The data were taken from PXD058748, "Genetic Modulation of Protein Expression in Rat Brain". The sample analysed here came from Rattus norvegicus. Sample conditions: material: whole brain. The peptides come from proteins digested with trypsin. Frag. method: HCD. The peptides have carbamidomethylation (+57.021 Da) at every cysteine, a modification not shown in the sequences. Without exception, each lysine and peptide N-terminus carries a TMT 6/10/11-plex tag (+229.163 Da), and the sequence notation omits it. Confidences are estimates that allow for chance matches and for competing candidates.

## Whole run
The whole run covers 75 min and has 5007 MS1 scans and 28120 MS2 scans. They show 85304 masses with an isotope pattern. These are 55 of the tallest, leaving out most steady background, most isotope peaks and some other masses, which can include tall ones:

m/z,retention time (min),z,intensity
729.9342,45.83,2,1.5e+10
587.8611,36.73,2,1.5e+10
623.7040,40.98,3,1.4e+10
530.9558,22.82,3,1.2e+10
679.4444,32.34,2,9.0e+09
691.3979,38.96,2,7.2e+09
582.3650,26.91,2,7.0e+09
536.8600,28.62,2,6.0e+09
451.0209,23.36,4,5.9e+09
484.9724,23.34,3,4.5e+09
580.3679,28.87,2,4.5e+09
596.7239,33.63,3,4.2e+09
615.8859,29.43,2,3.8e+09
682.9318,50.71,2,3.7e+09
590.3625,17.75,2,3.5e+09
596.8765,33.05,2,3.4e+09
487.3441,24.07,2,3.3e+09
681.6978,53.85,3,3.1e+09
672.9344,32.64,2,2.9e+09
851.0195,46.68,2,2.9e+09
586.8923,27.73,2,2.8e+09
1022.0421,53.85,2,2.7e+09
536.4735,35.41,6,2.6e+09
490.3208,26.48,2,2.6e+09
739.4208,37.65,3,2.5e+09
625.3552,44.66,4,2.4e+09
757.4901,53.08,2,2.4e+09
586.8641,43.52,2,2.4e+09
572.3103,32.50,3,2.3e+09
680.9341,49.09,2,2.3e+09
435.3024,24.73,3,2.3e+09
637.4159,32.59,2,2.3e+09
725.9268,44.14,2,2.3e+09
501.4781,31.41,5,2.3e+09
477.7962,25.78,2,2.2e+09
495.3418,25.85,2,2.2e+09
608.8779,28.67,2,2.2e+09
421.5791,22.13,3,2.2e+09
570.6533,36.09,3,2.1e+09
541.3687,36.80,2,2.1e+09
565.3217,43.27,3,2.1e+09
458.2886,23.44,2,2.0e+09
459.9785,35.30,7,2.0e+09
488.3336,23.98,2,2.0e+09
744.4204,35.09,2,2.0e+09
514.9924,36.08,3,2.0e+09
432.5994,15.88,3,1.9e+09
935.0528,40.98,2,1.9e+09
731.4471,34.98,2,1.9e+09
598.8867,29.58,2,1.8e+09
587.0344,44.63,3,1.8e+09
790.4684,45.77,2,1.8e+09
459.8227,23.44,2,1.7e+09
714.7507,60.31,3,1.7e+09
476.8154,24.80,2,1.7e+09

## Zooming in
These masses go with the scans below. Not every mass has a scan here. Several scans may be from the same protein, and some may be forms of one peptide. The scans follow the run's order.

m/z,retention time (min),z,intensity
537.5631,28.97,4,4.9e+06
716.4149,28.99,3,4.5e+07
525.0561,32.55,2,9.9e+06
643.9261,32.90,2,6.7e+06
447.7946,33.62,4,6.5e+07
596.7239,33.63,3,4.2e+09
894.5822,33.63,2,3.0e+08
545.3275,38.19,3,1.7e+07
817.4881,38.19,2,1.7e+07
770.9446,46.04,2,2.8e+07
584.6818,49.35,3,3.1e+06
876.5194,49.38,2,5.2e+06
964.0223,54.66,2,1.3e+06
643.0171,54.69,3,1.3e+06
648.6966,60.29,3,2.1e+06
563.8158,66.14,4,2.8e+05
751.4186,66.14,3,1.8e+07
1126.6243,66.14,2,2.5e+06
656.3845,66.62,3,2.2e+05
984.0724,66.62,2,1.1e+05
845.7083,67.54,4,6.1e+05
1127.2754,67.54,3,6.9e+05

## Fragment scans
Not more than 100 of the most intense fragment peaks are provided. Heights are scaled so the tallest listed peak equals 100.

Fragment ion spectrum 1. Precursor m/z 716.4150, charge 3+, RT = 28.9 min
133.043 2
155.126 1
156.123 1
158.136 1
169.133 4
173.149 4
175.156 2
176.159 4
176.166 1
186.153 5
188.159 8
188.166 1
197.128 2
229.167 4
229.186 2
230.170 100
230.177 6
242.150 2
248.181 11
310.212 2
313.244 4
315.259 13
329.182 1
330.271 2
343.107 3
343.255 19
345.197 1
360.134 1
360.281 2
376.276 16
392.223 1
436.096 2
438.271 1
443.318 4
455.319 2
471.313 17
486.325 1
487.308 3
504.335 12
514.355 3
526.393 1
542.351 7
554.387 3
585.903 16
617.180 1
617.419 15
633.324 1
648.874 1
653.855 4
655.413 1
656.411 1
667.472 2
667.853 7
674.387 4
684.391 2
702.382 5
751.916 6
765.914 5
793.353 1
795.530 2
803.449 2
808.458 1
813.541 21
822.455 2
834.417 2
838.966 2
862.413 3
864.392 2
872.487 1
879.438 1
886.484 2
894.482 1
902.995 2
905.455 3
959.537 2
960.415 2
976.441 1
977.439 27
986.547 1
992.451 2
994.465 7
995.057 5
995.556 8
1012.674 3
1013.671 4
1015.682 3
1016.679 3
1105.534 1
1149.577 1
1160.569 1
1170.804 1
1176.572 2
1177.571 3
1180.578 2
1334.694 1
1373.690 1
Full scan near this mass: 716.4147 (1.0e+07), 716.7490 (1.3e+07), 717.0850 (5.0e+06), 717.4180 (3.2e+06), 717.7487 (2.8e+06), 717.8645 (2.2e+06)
Best candidate: LQACCDKPVLQK
ID confidence: 0.99
Assignments: 230.17 -> tag ion, 977.44 -> b6+, 813.54 -> y5+, 343.26 -> b1+, 471.31 -> b2+, 585.90 -> y6++, 376.28 -> y1+, 617.42 -> y3+, 315.26 -> a1+, 504.34 -> y2+, 542.35 -> b3+, 667.85 -> b7++, 702.38 -> b4+, 765.91 -> b9++, 443.32 -> a2+, 169.13 -> int(PV-CO), 674.39 -> a4+, 514.36 -> a3+, 554.39 -> int(KPV), 487.31 -> y2-NH3+, 862.41 -> b5+, 834.42 -> a5+, 838.97 -> y10++, 667.47 -> int(KPVL), 197.13 -> int(PV), 822.46 -> b10++, 436.10 -> int(CCD), 803.45 -> y9++, 903.00 -> y11++, 455.32 -> int(KP), 310.21 -> int(PVL), 133.04 -> imm. C(cam), 886.48 -> b11++, 242.15 -> int(LQ), 960.42 -> b6-NH3+, 486.33 -> y2-H2O+, 360.13 -> int(QAC), 894.48 -> y11-NH3++, 793.35 -> int(CCDK), 633.32 -> int(CDK), 1170.80 -> y6+, 1334.69 -> b7+, 438.27 -> int(PVLQ)

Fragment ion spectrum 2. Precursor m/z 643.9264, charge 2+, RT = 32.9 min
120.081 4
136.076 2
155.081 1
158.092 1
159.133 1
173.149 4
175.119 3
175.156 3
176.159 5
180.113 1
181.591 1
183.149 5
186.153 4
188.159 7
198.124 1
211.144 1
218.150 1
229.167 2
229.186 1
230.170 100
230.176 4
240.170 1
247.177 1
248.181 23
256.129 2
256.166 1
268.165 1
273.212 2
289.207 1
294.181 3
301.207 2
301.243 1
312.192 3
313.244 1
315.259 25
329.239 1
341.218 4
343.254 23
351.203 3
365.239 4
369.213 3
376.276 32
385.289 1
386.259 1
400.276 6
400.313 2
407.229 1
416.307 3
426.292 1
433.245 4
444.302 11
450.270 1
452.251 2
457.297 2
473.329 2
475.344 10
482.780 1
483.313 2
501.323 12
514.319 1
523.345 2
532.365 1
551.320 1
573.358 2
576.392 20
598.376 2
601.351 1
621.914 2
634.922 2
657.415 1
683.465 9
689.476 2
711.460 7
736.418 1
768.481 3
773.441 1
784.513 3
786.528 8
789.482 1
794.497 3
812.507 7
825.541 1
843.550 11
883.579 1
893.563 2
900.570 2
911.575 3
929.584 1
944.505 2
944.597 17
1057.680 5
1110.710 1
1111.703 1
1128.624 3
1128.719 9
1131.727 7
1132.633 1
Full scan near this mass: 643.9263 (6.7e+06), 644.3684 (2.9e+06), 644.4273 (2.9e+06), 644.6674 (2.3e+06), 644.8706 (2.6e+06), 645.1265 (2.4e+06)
Best candidate: ITGPITVK
ID confidence: 0.99
Assignments: 230.17 -> tag ion, 376.28 -> y1+, 315.26 -> a1+, 343.25 -> b1+, 576.39 -> y3+, 944.60 -> y7+, 501.32 -> b3+, 843.55 -> y6+, 444.30 -> b2+, 475.34 -> y2+, 683.47 -> a5+, 786.53 -> y5+, 812.51 -> b6+, 711.46 -> b5+, 183.15 -> int(PI-CO), 294.18 -> int(PIT-H2O), 416.31 -> a2+, 794.50 -> b6-H2O+, 369.21 -> int(TGPI), 911.58 -> b7+, 784.51 -> a6+, 312.19 -> int(PIT), 598.38 -> b4+, 689.48 -> y4+, 256.13 -> int(TGP), 473.33 -> a3+, 483.31 -> b3-H2O+, 634.92 -> prec-H2O++, 893.56 -> b7-H2O+, 155.08 -> int(GP), 883.58 -> a7+, 268.17 -> int(GPI), 426.29 -> b2-H2O+, 211.14 -> int(PI), 825.54 -> y6-H2O+

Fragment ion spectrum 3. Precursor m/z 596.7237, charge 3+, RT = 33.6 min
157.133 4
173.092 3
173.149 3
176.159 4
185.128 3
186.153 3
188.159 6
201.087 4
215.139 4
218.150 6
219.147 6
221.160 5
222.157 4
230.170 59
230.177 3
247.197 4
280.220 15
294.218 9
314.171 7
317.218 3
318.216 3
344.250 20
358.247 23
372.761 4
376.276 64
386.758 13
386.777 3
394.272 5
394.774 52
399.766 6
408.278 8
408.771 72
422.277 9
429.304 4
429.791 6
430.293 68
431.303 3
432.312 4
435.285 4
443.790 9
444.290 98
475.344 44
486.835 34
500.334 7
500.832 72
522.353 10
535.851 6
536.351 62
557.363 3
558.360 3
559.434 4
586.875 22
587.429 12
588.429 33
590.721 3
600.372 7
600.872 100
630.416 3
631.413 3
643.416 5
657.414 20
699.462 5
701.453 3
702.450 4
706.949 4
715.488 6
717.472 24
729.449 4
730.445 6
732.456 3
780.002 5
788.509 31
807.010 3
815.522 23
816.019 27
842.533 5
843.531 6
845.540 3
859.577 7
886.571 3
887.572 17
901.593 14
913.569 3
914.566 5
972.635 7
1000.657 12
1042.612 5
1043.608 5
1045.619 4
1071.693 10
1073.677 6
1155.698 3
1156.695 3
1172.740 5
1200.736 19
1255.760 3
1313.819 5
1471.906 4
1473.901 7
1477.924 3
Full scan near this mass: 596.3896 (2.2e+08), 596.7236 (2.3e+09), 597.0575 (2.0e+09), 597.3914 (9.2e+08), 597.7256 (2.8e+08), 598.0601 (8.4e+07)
Best candidate: KQTALAELVK
ID confidence: 0.99
Assignments: 600.87 -> b7++, 444.29 -> b4++, 500.83 -> b5++, 408.77 -> b3++, 376.28 -> y1+, 536.35 -> b6++, 230.17 -> tag ion, 475.34 -> y2+, 588.43 -> y3+, 788.51 -> y5+, 717.47 -> y4+, 358.25 -> b2++, 657.41 -> b8++, 1200.74 -> b7+, 887.57 -> b4+, 901.59 -> y6+, 1000.66 -> b5+, 587.43 -> b1+, 1071.69 -> b6+, 294.22 -> b1++, 972.64 -> y7+, 859.58 -> a4+, 314.17 -> int(LAE), 715.49 -> b2+, 1073.68 -> y8+, 399.77 -> b3-H2O++, 1313.82 -> b8+, 699.46 -> y4-H2O+, 1172.74 -> a7+, 201.09 -> int(AE), 435.29 -> b4-H2O++, 559.43 -> a1+, 706.95 -> b9++, 157.13 -> int(AL-CO), 173.09 -> int(TA), 590.72 -> prec-H2O+++, 185.13 -> int(AL)

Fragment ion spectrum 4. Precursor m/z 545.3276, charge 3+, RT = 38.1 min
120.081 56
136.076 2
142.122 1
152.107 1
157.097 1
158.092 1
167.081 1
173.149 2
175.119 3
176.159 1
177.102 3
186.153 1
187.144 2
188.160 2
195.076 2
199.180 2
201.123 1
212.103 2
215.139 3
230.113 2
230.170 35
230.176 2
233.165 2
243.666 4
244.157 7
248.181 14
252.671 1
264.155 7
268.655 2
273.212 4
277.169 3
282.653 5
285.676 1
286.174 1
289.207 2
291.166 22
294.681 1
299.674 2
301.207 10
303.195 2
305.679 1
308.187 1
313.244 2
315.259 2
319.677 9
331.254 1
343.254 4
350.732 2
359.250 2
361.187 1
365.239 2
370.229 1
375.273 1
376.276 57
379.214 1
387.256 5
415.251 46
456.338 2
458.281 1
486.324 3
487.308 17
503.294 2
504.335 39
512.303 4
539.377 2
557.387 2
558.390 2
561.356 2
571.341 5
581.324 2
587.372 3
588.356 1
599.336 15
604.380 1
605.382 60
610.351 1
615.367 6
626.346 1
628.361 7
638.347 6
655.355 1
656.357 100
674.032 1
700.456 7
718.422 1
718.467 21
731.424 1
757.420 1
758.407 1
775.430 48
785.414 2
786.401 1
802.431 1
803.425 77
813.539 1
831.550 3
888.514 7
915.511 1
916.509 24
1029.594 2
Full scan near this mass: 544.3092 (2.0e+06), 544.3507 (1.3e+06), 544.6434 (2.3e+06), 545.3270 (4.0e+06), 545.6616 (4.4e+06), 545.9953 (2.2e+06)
Best candidate: ANPSGFLLTQK
ID confidence: 0.99
Assignments: 656.36 -> b5+, 803.43 -> b6+, 605.38 -> y3+, 376.28 -> y1+, 120.08 -> imm. F, 775.43 -> a6+, 415.25 -> b2+, 504.34 -> y2+, 230.17 -> tag ion, 916.51 -> b7+, 718.47 -> y4+, 487.31 -> y2-NH3+, 599.34 -> b4+, 301.21 -> b1+, 888.51 -> a7+, 700.46 -> y4-H2O+, 628.36 -> a5+, 244.16 -> y2-NH3++, 638.35 -> b5-H2O+, 387.26 -> a2+, 571.34 -> a4+, 273.21 -> a1+, 512.30 -> b3+, 831.55 -> y5+, 587.37 -> y3-H2O+, 486.32 -> y2-H2O+, 215.14 -> int(LT), 303.20 -> y3++, 187.14 -> int(LT-CO), 350.73 -> y4-H2O++, 581.32 -> b4-H2O+, 785.41 -> b6-H2O+, 1029.59 -> b8+, 230.11 -> int(TQ), 359.25 -> y1-NH3+, 212.10 -> int(NP), 813.54 -> y5-H2O+, 252.67 -> y2++, 786.40 -> b6-NH3+, 588.36 -> y3-NH3+, 294.68 -> y3-NH3++

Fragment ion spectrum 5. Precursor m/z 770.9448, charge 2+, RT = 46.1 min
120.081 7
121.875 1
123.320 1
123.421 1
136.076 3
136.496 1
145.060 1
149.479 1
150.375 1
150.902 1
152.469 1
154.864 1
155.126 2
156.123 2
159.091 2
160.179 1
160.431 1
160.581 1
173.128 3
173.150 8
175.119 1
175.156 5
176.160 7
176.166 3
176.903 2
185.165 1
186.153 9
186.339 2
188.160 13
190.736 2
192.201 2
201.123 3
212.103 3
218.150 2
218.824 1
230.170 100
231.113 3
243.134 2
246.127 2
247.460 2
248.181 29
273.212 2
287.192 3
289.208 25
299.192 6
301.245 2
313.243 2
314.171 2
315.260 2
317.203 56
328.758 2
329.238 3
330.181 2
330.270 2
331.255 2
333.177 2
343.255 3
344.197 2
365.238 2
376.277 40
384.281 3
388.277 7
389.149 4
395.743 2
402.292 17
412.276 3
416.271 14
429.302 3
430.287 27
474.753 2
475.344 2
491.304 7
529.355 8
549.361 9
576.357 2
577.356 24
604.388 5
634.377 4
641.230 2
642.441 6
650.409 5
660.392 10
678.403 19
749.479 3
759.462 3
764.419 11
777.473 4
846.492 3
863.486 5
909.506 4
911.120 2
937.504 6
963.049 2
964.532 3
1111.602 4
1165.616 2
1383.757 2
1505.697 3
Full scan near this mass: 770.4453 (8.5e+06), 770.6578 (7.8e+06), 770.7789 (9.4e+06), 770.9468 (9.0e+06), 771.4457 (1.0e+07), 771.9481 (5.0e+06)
Best candidate: SIFTVCLDK
ID confidence: 0.99
Assignments: 230.17 -> tag ion, 317.20 -> b1+, 376.28 -> y1+, 430.29 -> b2+, 289.21 -> a1+, 577.36 -> b3+, 678.40 -> b4+, 402.29 -> a2+, 764.42 -> y4+, 660.39 -> b4-H2O+, 549.36 -> a3+, 120.08 -> imm. F, 491.30 -> y2+, 937.50 -> b6+, 604.39 -> y3+, 863.49 -> y5+, 650.41 -> a4+, 777.47 -> b5+, 1111.60 -> y7+, 389.15 -> int(CLD), 909.51 -> a6+, 749.48 -> a5+, 964.53 -> y6+, 759.46 -> b5-H2O+, 412.28 -> b2-H2O+, 201.12 -> int(TV), 173.13 -> int(TV-CO), 1165.62 -> b8+

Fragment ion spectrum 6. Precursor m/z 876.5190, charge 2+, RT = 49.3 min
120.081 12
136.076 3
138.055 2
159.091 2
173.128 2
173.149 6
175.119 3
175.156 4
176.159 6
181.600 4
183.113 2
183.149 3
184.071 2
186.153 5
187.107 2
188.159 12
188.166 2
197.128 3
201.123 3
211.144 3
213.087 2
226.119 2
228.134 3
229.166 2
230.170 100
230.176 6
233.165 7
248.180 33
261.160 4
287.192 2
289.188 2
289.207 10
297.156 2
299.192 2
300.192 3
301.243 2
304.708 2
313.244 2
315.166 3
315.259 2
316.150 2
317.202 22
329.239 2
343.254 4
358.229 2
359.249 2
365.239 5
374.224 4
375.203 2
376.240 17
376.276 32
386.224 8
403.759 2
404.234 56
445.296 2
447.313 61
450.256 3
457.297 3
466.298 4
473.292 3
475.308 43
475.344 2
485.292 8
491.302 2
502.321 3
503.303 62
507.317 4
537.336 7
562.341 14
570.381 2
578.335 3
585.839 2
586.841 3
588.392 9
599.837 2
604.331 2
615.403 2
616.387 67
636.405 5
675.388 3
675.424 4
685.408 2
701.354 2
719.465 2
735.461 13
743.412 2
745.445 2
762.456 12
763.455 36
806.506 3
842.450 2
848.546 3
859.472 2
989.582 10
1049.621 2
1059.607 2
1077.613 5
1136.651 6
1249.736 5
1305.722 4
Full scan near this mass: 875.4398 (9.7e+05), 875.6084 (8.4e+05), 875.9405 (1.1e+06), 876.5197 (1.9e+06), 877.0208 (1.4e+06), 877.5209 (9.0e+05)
Best candidate: SSVLFLNSLDAK
ID confidence: 0.99
Assignments: 230.17 -> tag ion, 616.39 -> b4+, 503.30 -> b3+, 447.31 -> y2+, 404.23 -> b2+, 475.31 -> a3+, 763.46 -> b5+, 376.28 -> y1+, 317.20 -> b1+, 376.24 -> a2+, 562.34 -> y3+, 735.46 -> a5+, 120.08 -> imm. F, 762.46 -> y5+, 289.21 -> a1+, 989.58 -> y7+, 588.39 -> a4+, 485.29 -> b3-H2O+, 386.22 -> b2-H2O+, 233.17 -> int(LF-CO), 1136.65 -> y8+, 1249.74 -> y9+, 1077.61 -> b8+, 675.42 -> y4+, 1305.72 -> b10+, 261.16 -> int(LF), 300.19 -> int(SVL), 228.13 -> int(LN), 201.12 -> int(SL), 315.17 -> int(LNS), 1059.61 -> b8-H2O+, 297.16 -> int(LNS-H2O), 183.11 -> int(SL-H2O), 1049.62 -> a8+, 375.20 -> int(FLN), 859.47 -> y6-NH3+, 316.15 -> int(SLD), 187.11 -> int(SV), 745.45 -> b5-H2O+, 359.25 -> y1-NH3+, 173.13 -> int(SL-CO)

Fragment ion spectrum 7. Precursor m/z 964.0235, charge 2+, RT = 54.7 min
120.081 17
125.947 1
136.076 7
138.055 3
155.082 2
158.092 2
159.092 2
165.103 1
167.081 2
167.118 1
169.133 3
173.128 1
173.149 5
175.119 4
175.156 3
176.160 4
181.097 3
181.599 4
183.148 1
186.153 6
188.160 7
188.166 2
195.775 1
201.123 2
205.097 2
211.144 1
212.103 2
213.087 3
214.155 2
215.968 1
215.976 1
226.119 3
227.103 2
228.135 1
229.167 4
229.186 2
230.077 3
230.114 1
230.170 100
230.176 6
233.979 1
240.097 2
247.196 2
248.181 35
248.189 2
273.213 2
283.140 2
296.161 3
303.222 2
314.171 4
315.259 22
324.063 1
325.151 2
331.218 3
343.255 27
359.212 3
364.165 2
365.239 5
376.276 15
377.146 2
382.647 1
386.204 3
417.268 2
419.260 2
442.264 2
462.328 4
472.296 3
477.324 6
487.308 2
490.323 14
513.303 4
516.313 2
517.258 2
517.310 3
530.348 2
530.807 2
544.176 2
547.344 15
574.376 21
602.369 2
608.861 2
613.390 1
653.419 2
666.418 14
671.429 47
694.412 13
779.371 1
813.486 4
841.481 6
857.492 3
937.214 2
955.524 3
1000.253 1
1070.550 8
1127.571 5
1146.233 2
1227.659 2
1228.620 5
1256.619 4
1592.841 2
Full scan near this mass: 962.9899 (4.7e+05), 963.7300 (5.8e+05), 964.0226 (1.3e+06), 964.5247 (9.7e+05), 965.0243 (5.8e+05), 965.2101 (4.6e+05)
Best candidate: IFGFFNDGEPPTK
ID confidence: 0.99
Assignments: 230.17 -> tag ion, 671.43 -> y4+, 343.26 -> b1+, 315.26 -> a1+, 574.38 -> y3+, 120.08 -> imm. F, 376.28 -> y1+, 547.34 -> b3+, 490.32 -> b2+, 666.42 -> a4+, 694.41 -> b4+, 1070.55 -> b7+, 477.32 -> y2+, 841.48 -> b5+, 1228.62 -> a9+, 1127.57 -> b8+, 813.49 -> a5+, 462.33 -> a2+, 1256.62 -> b9+, 955.52 -> b6+, 230.08 -> int(ND), 296.16 -> int(PPT), 857.49 -> y6+, 205.10 -> int(FG), 227.10 -> int(EP), 653.42 -> y4-H2O+, 377.15 -> int(FND)

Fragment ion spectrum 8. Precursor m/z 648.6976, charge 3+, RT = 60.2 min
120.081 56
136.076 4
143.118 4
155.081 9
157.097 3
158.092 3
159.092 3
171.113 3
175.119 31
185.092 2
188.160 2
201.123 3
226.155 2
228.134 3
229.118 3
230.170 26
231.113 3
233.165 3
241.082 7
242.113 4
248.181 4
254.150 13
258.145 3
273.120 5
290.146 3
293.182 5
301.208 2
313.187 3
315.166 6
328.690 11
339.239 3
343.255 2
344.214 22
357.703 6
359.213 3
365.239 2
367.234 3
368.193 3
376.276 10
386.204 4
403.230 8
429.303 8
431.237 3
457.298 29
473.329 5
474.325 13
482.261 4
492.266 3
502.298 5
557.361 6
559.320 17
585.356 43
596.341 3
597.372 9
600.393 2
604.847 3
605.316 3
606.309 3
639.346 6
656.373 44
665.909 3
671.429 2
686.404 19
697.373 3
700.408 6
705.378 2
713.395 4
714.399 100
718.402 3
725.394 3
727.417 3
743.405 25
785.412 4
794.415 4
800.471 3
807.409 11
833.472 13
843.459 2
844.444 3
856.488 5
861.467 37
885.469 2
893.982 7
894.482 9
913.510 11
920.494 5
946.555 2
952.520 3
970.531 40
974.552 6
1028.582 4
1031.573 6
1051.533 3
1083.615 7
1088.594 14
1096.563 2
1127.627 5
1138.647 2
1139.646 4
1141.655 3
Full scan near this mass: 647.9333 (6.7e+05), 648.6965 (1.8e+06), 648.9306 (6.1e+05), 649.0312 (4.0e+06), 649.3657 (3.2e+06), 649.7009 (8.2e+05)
Best candidate: NLQEFLGGLSPGVLDR
ID confidence: 0.99
Assignments: 714.40 -> b4+, 120.08 -> imm. F, 656.37 -> y6+, 585.36 -> b3+, 970.53 -> y10+, 861.47 -> b5+, 175.12 -> y1+, 457.30 -> b2+, 230.17 -> tag ion, 743.41 -> y7+, 344.21 -> b1+, 686.40 -> a4+, 559.32 -> y5+, 1088.59 -> b8+, 254.15 -> int(PGV), 833.47 -> a5+, 328.69 -> y6++, 913.51 -> y9+, 155.08 -> int(PG), 429.30 -> a2+, 403.23 -> y3+, 1083.62 -> y11+, 639.35 -> y6-NH3+, 1031.57 -> b7+, 557.36 -> a3+, 315.17 -> int(GGLS), 974.55 -> b6+, 502.30 -> y4+, 273.12 -> y2-NH3+, 856.49 -> y8+, 482.26 -> int(PGVLD), 242.11 -> int(SPG), 143.12 -> int(LG-CO), 386.20 -> y3-NH3+, 201.12 -> int(LS), 697.37 -> b4-NH3+, 367.23 -> int(PGVL), 228.13 -> int(LGG), 290.15 -> y2+, 229.12 -> int(LD), 844.44 -> b5-NH3+, 952.52 -> y10-H2O+, 158.09 -> y1-NH3+, 157.10 -> int(GV), 725.39 -> y7-H2O+, 171.11 -> int(LG), 258.15 -> int(GLS), 185.09 -> int(SP), 946.56 -> a6+, 843.46 -> b5-H2O+

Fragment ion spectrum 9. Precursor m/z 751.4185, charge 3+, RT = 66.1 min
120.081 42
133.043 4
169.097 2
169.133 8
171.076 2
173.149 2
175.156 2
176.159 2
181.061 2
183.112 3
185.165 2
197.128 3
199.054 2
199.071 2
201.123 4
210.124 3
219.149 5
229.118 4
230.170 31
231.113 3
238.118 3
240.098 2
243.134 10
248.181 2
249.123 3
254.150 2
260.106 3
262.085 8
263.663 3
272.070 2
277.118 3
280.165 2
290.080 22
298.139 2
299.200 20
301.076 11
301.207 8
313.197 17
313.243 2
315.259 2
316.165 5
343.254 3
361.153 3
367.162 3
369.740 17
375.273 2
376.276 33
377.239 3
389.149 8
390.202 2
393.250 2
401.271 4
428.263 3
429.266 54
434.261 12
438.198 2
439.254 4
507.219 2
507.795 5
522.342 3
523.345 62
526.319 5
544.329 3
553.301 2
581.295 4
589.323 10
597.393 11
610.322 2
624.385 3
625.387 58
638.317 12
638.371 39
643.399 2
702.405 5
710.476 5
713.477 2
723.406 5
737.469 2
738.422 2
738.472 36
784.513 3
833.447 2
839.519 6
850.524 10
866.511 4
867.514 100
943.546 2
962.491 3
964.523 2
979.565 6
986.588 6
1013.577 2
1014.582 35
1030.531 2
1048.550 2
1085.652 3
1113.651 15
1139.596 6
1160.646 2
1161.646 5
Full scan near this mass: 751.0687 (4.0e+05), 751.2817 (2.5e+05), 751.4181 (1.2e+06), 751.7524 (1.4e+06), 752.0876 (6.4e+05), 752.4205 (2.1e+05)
Best candidate: AQPVIEFVCEVLDFK
ID confidence: 0.99
Assignments: 867.51 -> b6+, 523.35 -> y2+, 625.39 -> b4+, 429.27 -> b2+, 120.08 -> imm. F, 638.37 -> y3+, 738.47 -> b5+, 1014.58 -> b7+, 376.28 -> y1+, 230.17 -> tag ion, 290.08 -> int(CE), 1113.65 -> b8+, 597.39 -> a4+, 850.52 -> y5+, 243.13 -> int(IE), 301.21 -> b1+, 262.09 -> int(CE-CO), 389.15 -> int(VCE), 169.13 -> int(PV-CO), 839.52 -> a6+, 986.59 -> a7+, 1139.60 -> y7+, 979.57 -> y6+, 710.48 -> a5+, 526.32 -> b3+, 133.04 -> imm. C(cam), 401.27 -> a2+, 201.12 -> int(EV-CO), 439.25 -> int(PVIE), 229.12 -> int(EV), 260.11 -> int(VC), 197.13 -> int(PV), 249.12 -> int(EF-CO), 1085.65 -> a8+, 277.12 -> int(EF), 272.07 -> int(CE-H2O), 390.20 -> int(IEF)

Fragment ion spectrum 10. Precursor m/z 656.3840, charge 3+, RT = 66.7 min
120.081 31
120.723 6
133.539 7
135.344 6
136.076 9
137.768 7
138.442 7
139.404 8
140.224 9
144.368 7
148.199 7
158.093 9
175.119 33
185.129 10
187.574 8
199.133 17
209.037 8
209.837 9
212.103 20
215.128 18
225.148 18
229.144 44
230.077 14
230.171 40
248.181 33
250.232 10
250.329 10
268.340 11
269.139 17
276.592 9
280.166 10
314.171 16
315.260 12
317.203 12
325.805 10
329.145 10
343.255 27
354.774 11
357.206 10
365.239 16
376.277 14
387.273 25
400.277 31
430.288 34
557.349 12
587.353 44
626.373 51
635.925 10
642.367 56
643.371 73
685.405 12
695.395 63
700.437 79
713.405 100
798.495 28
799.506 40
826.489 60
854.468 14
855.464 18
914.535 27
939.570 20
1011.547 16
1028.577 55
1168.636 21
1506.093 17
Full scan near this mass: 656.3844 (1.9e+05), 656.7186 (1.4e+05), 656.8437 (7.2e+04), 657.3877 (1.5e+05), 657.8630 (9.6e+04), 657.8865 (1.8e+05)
Best candidate: LGPESLINDVLAELVR
ID confidence: 0.99
Assignments: 713.41 -> b5+, 700.44 -> y6+, 695.40 -> b5-H2O+, 826.49 -> b6+, 1028.58 -> y9+, 626.37 -> b4+, 587.35 -> y5+, 230.17 -> tag ion, 799.51 -> y7+, 175.12 -> y1+, 400.28 -> b2+, 798.50 -> a6+, 914.54 -> y8+, 343.26 -> b1+, 387.27 -> y3+, 1168.64 -> b9+, 939.57 -> b7+, 1011.55 -> y9-NH3+, 314.17 -> int(LAE), 230.08 -> int(ND), 315.26 -> a1+, 685.41 -> a5+, 329.15 -> int(NDV), 185.13 -> int(LA), 158.09 -> y1-NH3+

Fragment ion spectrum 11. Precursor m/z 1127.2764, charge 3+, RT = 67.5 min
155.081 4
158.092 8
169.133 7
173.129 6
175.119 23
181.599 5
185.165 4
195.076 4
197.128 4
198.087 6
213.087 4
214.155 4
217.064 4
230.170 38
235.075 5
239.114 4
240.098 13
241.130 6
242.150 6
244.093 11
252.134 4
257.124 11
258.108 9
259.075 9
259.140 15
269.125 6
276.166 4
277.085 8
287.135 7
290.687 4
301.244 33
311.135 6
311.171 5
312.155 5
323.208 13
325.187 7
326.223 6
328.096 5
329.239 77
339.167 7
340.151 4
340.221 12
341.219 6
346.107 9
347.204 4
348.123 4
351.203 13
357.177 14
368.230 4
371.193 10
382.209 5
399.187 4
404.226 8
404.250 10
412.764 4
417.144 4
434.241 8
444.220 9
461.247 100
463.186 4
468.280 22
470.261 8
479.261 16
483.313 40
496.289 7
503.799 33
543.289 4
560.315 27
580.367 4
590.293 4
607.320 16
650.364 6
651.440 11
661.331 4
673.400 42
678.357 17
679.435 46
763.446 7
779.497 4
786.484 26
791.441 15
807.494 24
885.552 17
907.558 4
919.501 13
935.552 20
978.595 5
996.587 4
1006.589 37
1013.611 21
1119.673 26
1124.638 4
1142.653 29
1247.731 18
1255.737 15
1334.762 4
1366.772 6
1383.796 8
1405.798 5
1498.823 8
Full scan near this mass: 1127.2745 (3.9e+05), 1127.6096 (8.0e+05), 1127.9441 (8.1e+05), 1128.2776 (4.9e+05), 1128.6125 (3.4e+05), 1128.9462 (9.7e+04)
Best candidate: VPGPVQQALQSAEM[+15.9949]SLDQIEQVILVGGATR
ID confidence: 0.99
Assignments: 461.25 -> y5+, 329.24 -> b1+, 679.44 -> b5+, 673.40 -> y7+, 483.31 -> b3+, 230.17 -> tag ion, 1006.59 -> b8+, 301.24 -> a1+, 1142.65 -> y11+, 560.32 -> y6+, 1119.67 -> b9+, 786.48 -> y8+, 807.49 -> b6+, 175.12 -> y1+, 1013.61 -> y10+, 935.55 -> b7+, 1247.73 -> b10+, 885.55 -> y9+, 607.32 -> int(PGPVQQ), 479.26 -> int(PGPVQ), 259.14 -> y2-NH3+, 1255.74 -> y12+, 357.18 -> int(LDQ), 240.10 -> int(EQ-H2O), 351.20 -> int(PGPV), 257.12 -> int(QQ), 651.44 -> a5+, 244.09 -> int(DQ), 371.19 -> int(QIE), 259.08 -> int(EM[+15.9949]-H2O), 444.22 -> y5-NH3+, 258.11 -> int(EQ), 1498.82 -> y14+, 470.26 -> int(LDQI), 404.23 -> y4+, 158.09 -> y1-NH3+, 277.09 -> int(EM[+15.9949]), 1383.80 -> y13+, 169.13 -> int(PV-CO), 287.14 -> int(QSA), 325.19 -> int(PVQ), 341.22 -> int(QVI), 269.13 -> int(QSA-H2O), 1366.77 -> y13-NH3+, 242.15 -> int(LQ), 235.08 -> int(M[+15.9949]S), 978.60 -> a8+, 1405.80 -> b12+, 382.21 -> int(GPVQ), 347.20 -> y3+, 907.56 -> a7+, 155.08 -> int(PG), 217.06 -> int(M[+15.9949]S-H2O), 580.37 -> b4+, 197.13 -> int(PV), 779.50 -> a6+, 348.12 -> int(AEM[+15.9949]), 276.17 -> y2+, 1124.64 -> y11-H2O+, 543.29 -> y6-NH3+, 252.13 -> int(PGP), 463.19 -> int(M[+15.9949]SLD), 996.59 -> y10-NH3+, 1334.76 -> b11+, 214.16 -> int(LQ-CO)

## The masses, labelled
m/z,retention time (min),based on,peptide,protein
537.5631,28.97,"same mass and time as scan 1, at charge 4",LQACCDKPVLQK,Alb
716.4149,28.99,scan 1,LQACCDKPVLQK,Alb
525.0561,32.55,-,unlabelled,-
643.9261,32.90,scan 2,ITGPITVK,Olfm3
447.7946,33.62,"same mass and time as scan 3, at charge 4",KQTALAELVK,Alb
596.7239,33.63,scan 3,KQTALAELVK,Alb
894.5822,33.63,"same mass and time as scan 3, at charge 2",KQTALAELVK,Alb
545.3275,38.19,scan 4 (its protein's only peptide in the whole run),ANPSGFLLTQK,Inpp5k (rests on one peptide)
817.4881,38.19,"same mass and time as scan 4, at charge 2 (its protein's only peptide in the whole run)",ANPSGFLLTQK,Inpp5k (rests on one peptide)
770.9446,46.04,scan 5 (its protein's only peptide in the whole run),SIFTVCLDK,Crat (rests on one peptide)
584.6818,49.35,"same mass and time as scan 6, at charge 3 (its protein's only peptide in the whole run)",SSVLFLNSLDAK,Dnajc10 (rests on one peptide)
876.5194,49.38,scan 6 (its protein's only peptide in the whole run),SSVLFLNSLDAK,Dnajc10 (rests on one peptide)
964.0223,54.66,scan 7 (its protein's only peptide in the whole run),IFGFFNDGEPPTK,Fam118b (rests on one peptide)
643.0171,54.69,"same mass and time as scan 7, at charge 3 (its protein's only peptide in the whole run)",IFGFFNDGEPPTK,Fam118b (rests on one peptide)
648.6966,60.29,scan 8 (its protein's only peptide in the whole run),NLQEFLGGLSPGVLDR,Gtf2h4 (rests on one peptide)
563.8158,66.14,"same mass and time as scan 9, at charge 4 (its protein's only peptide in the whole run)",AQPVIEFVCEVLDFK,Ago2 (rests on one peptide)
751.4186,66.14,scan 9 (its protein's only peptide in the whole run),AQPVIEFVCEVLDFK,Ago2 (rests on one peptide)
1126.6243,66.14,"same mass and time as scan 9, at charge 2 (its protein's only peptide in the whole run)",AQPVIEFVCEVLDFK,Ago2 (rests on one peptide)
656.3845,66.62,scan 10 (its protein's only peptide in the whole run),LGPESLINDVLAELVR,Zc3h12b (rests on one peptide)
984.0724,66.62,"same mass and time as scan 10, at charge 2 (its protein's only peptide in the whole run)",LGPESLINDVLAELVR,Zc3h12b (rests on one peptide)
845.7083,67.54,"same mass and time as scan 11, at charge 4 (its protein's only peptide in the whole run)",VPGPVQQALQSAEM[+15.9949]SLDQIEQVILVGGATR,Hyou1 (rests on one peptide)
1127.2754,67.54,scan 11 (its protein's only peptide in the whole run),VPGPVQQALQSAEM[+15.9949]SLDQIEQVILVGGATR,Hyou1 (rests on one peptide)

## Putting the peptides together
- Scans 1 and 3: 2 peptides of Albumin (Alb, P02770). These scans cover residues 299-310 and 549-558 of its 608 residues.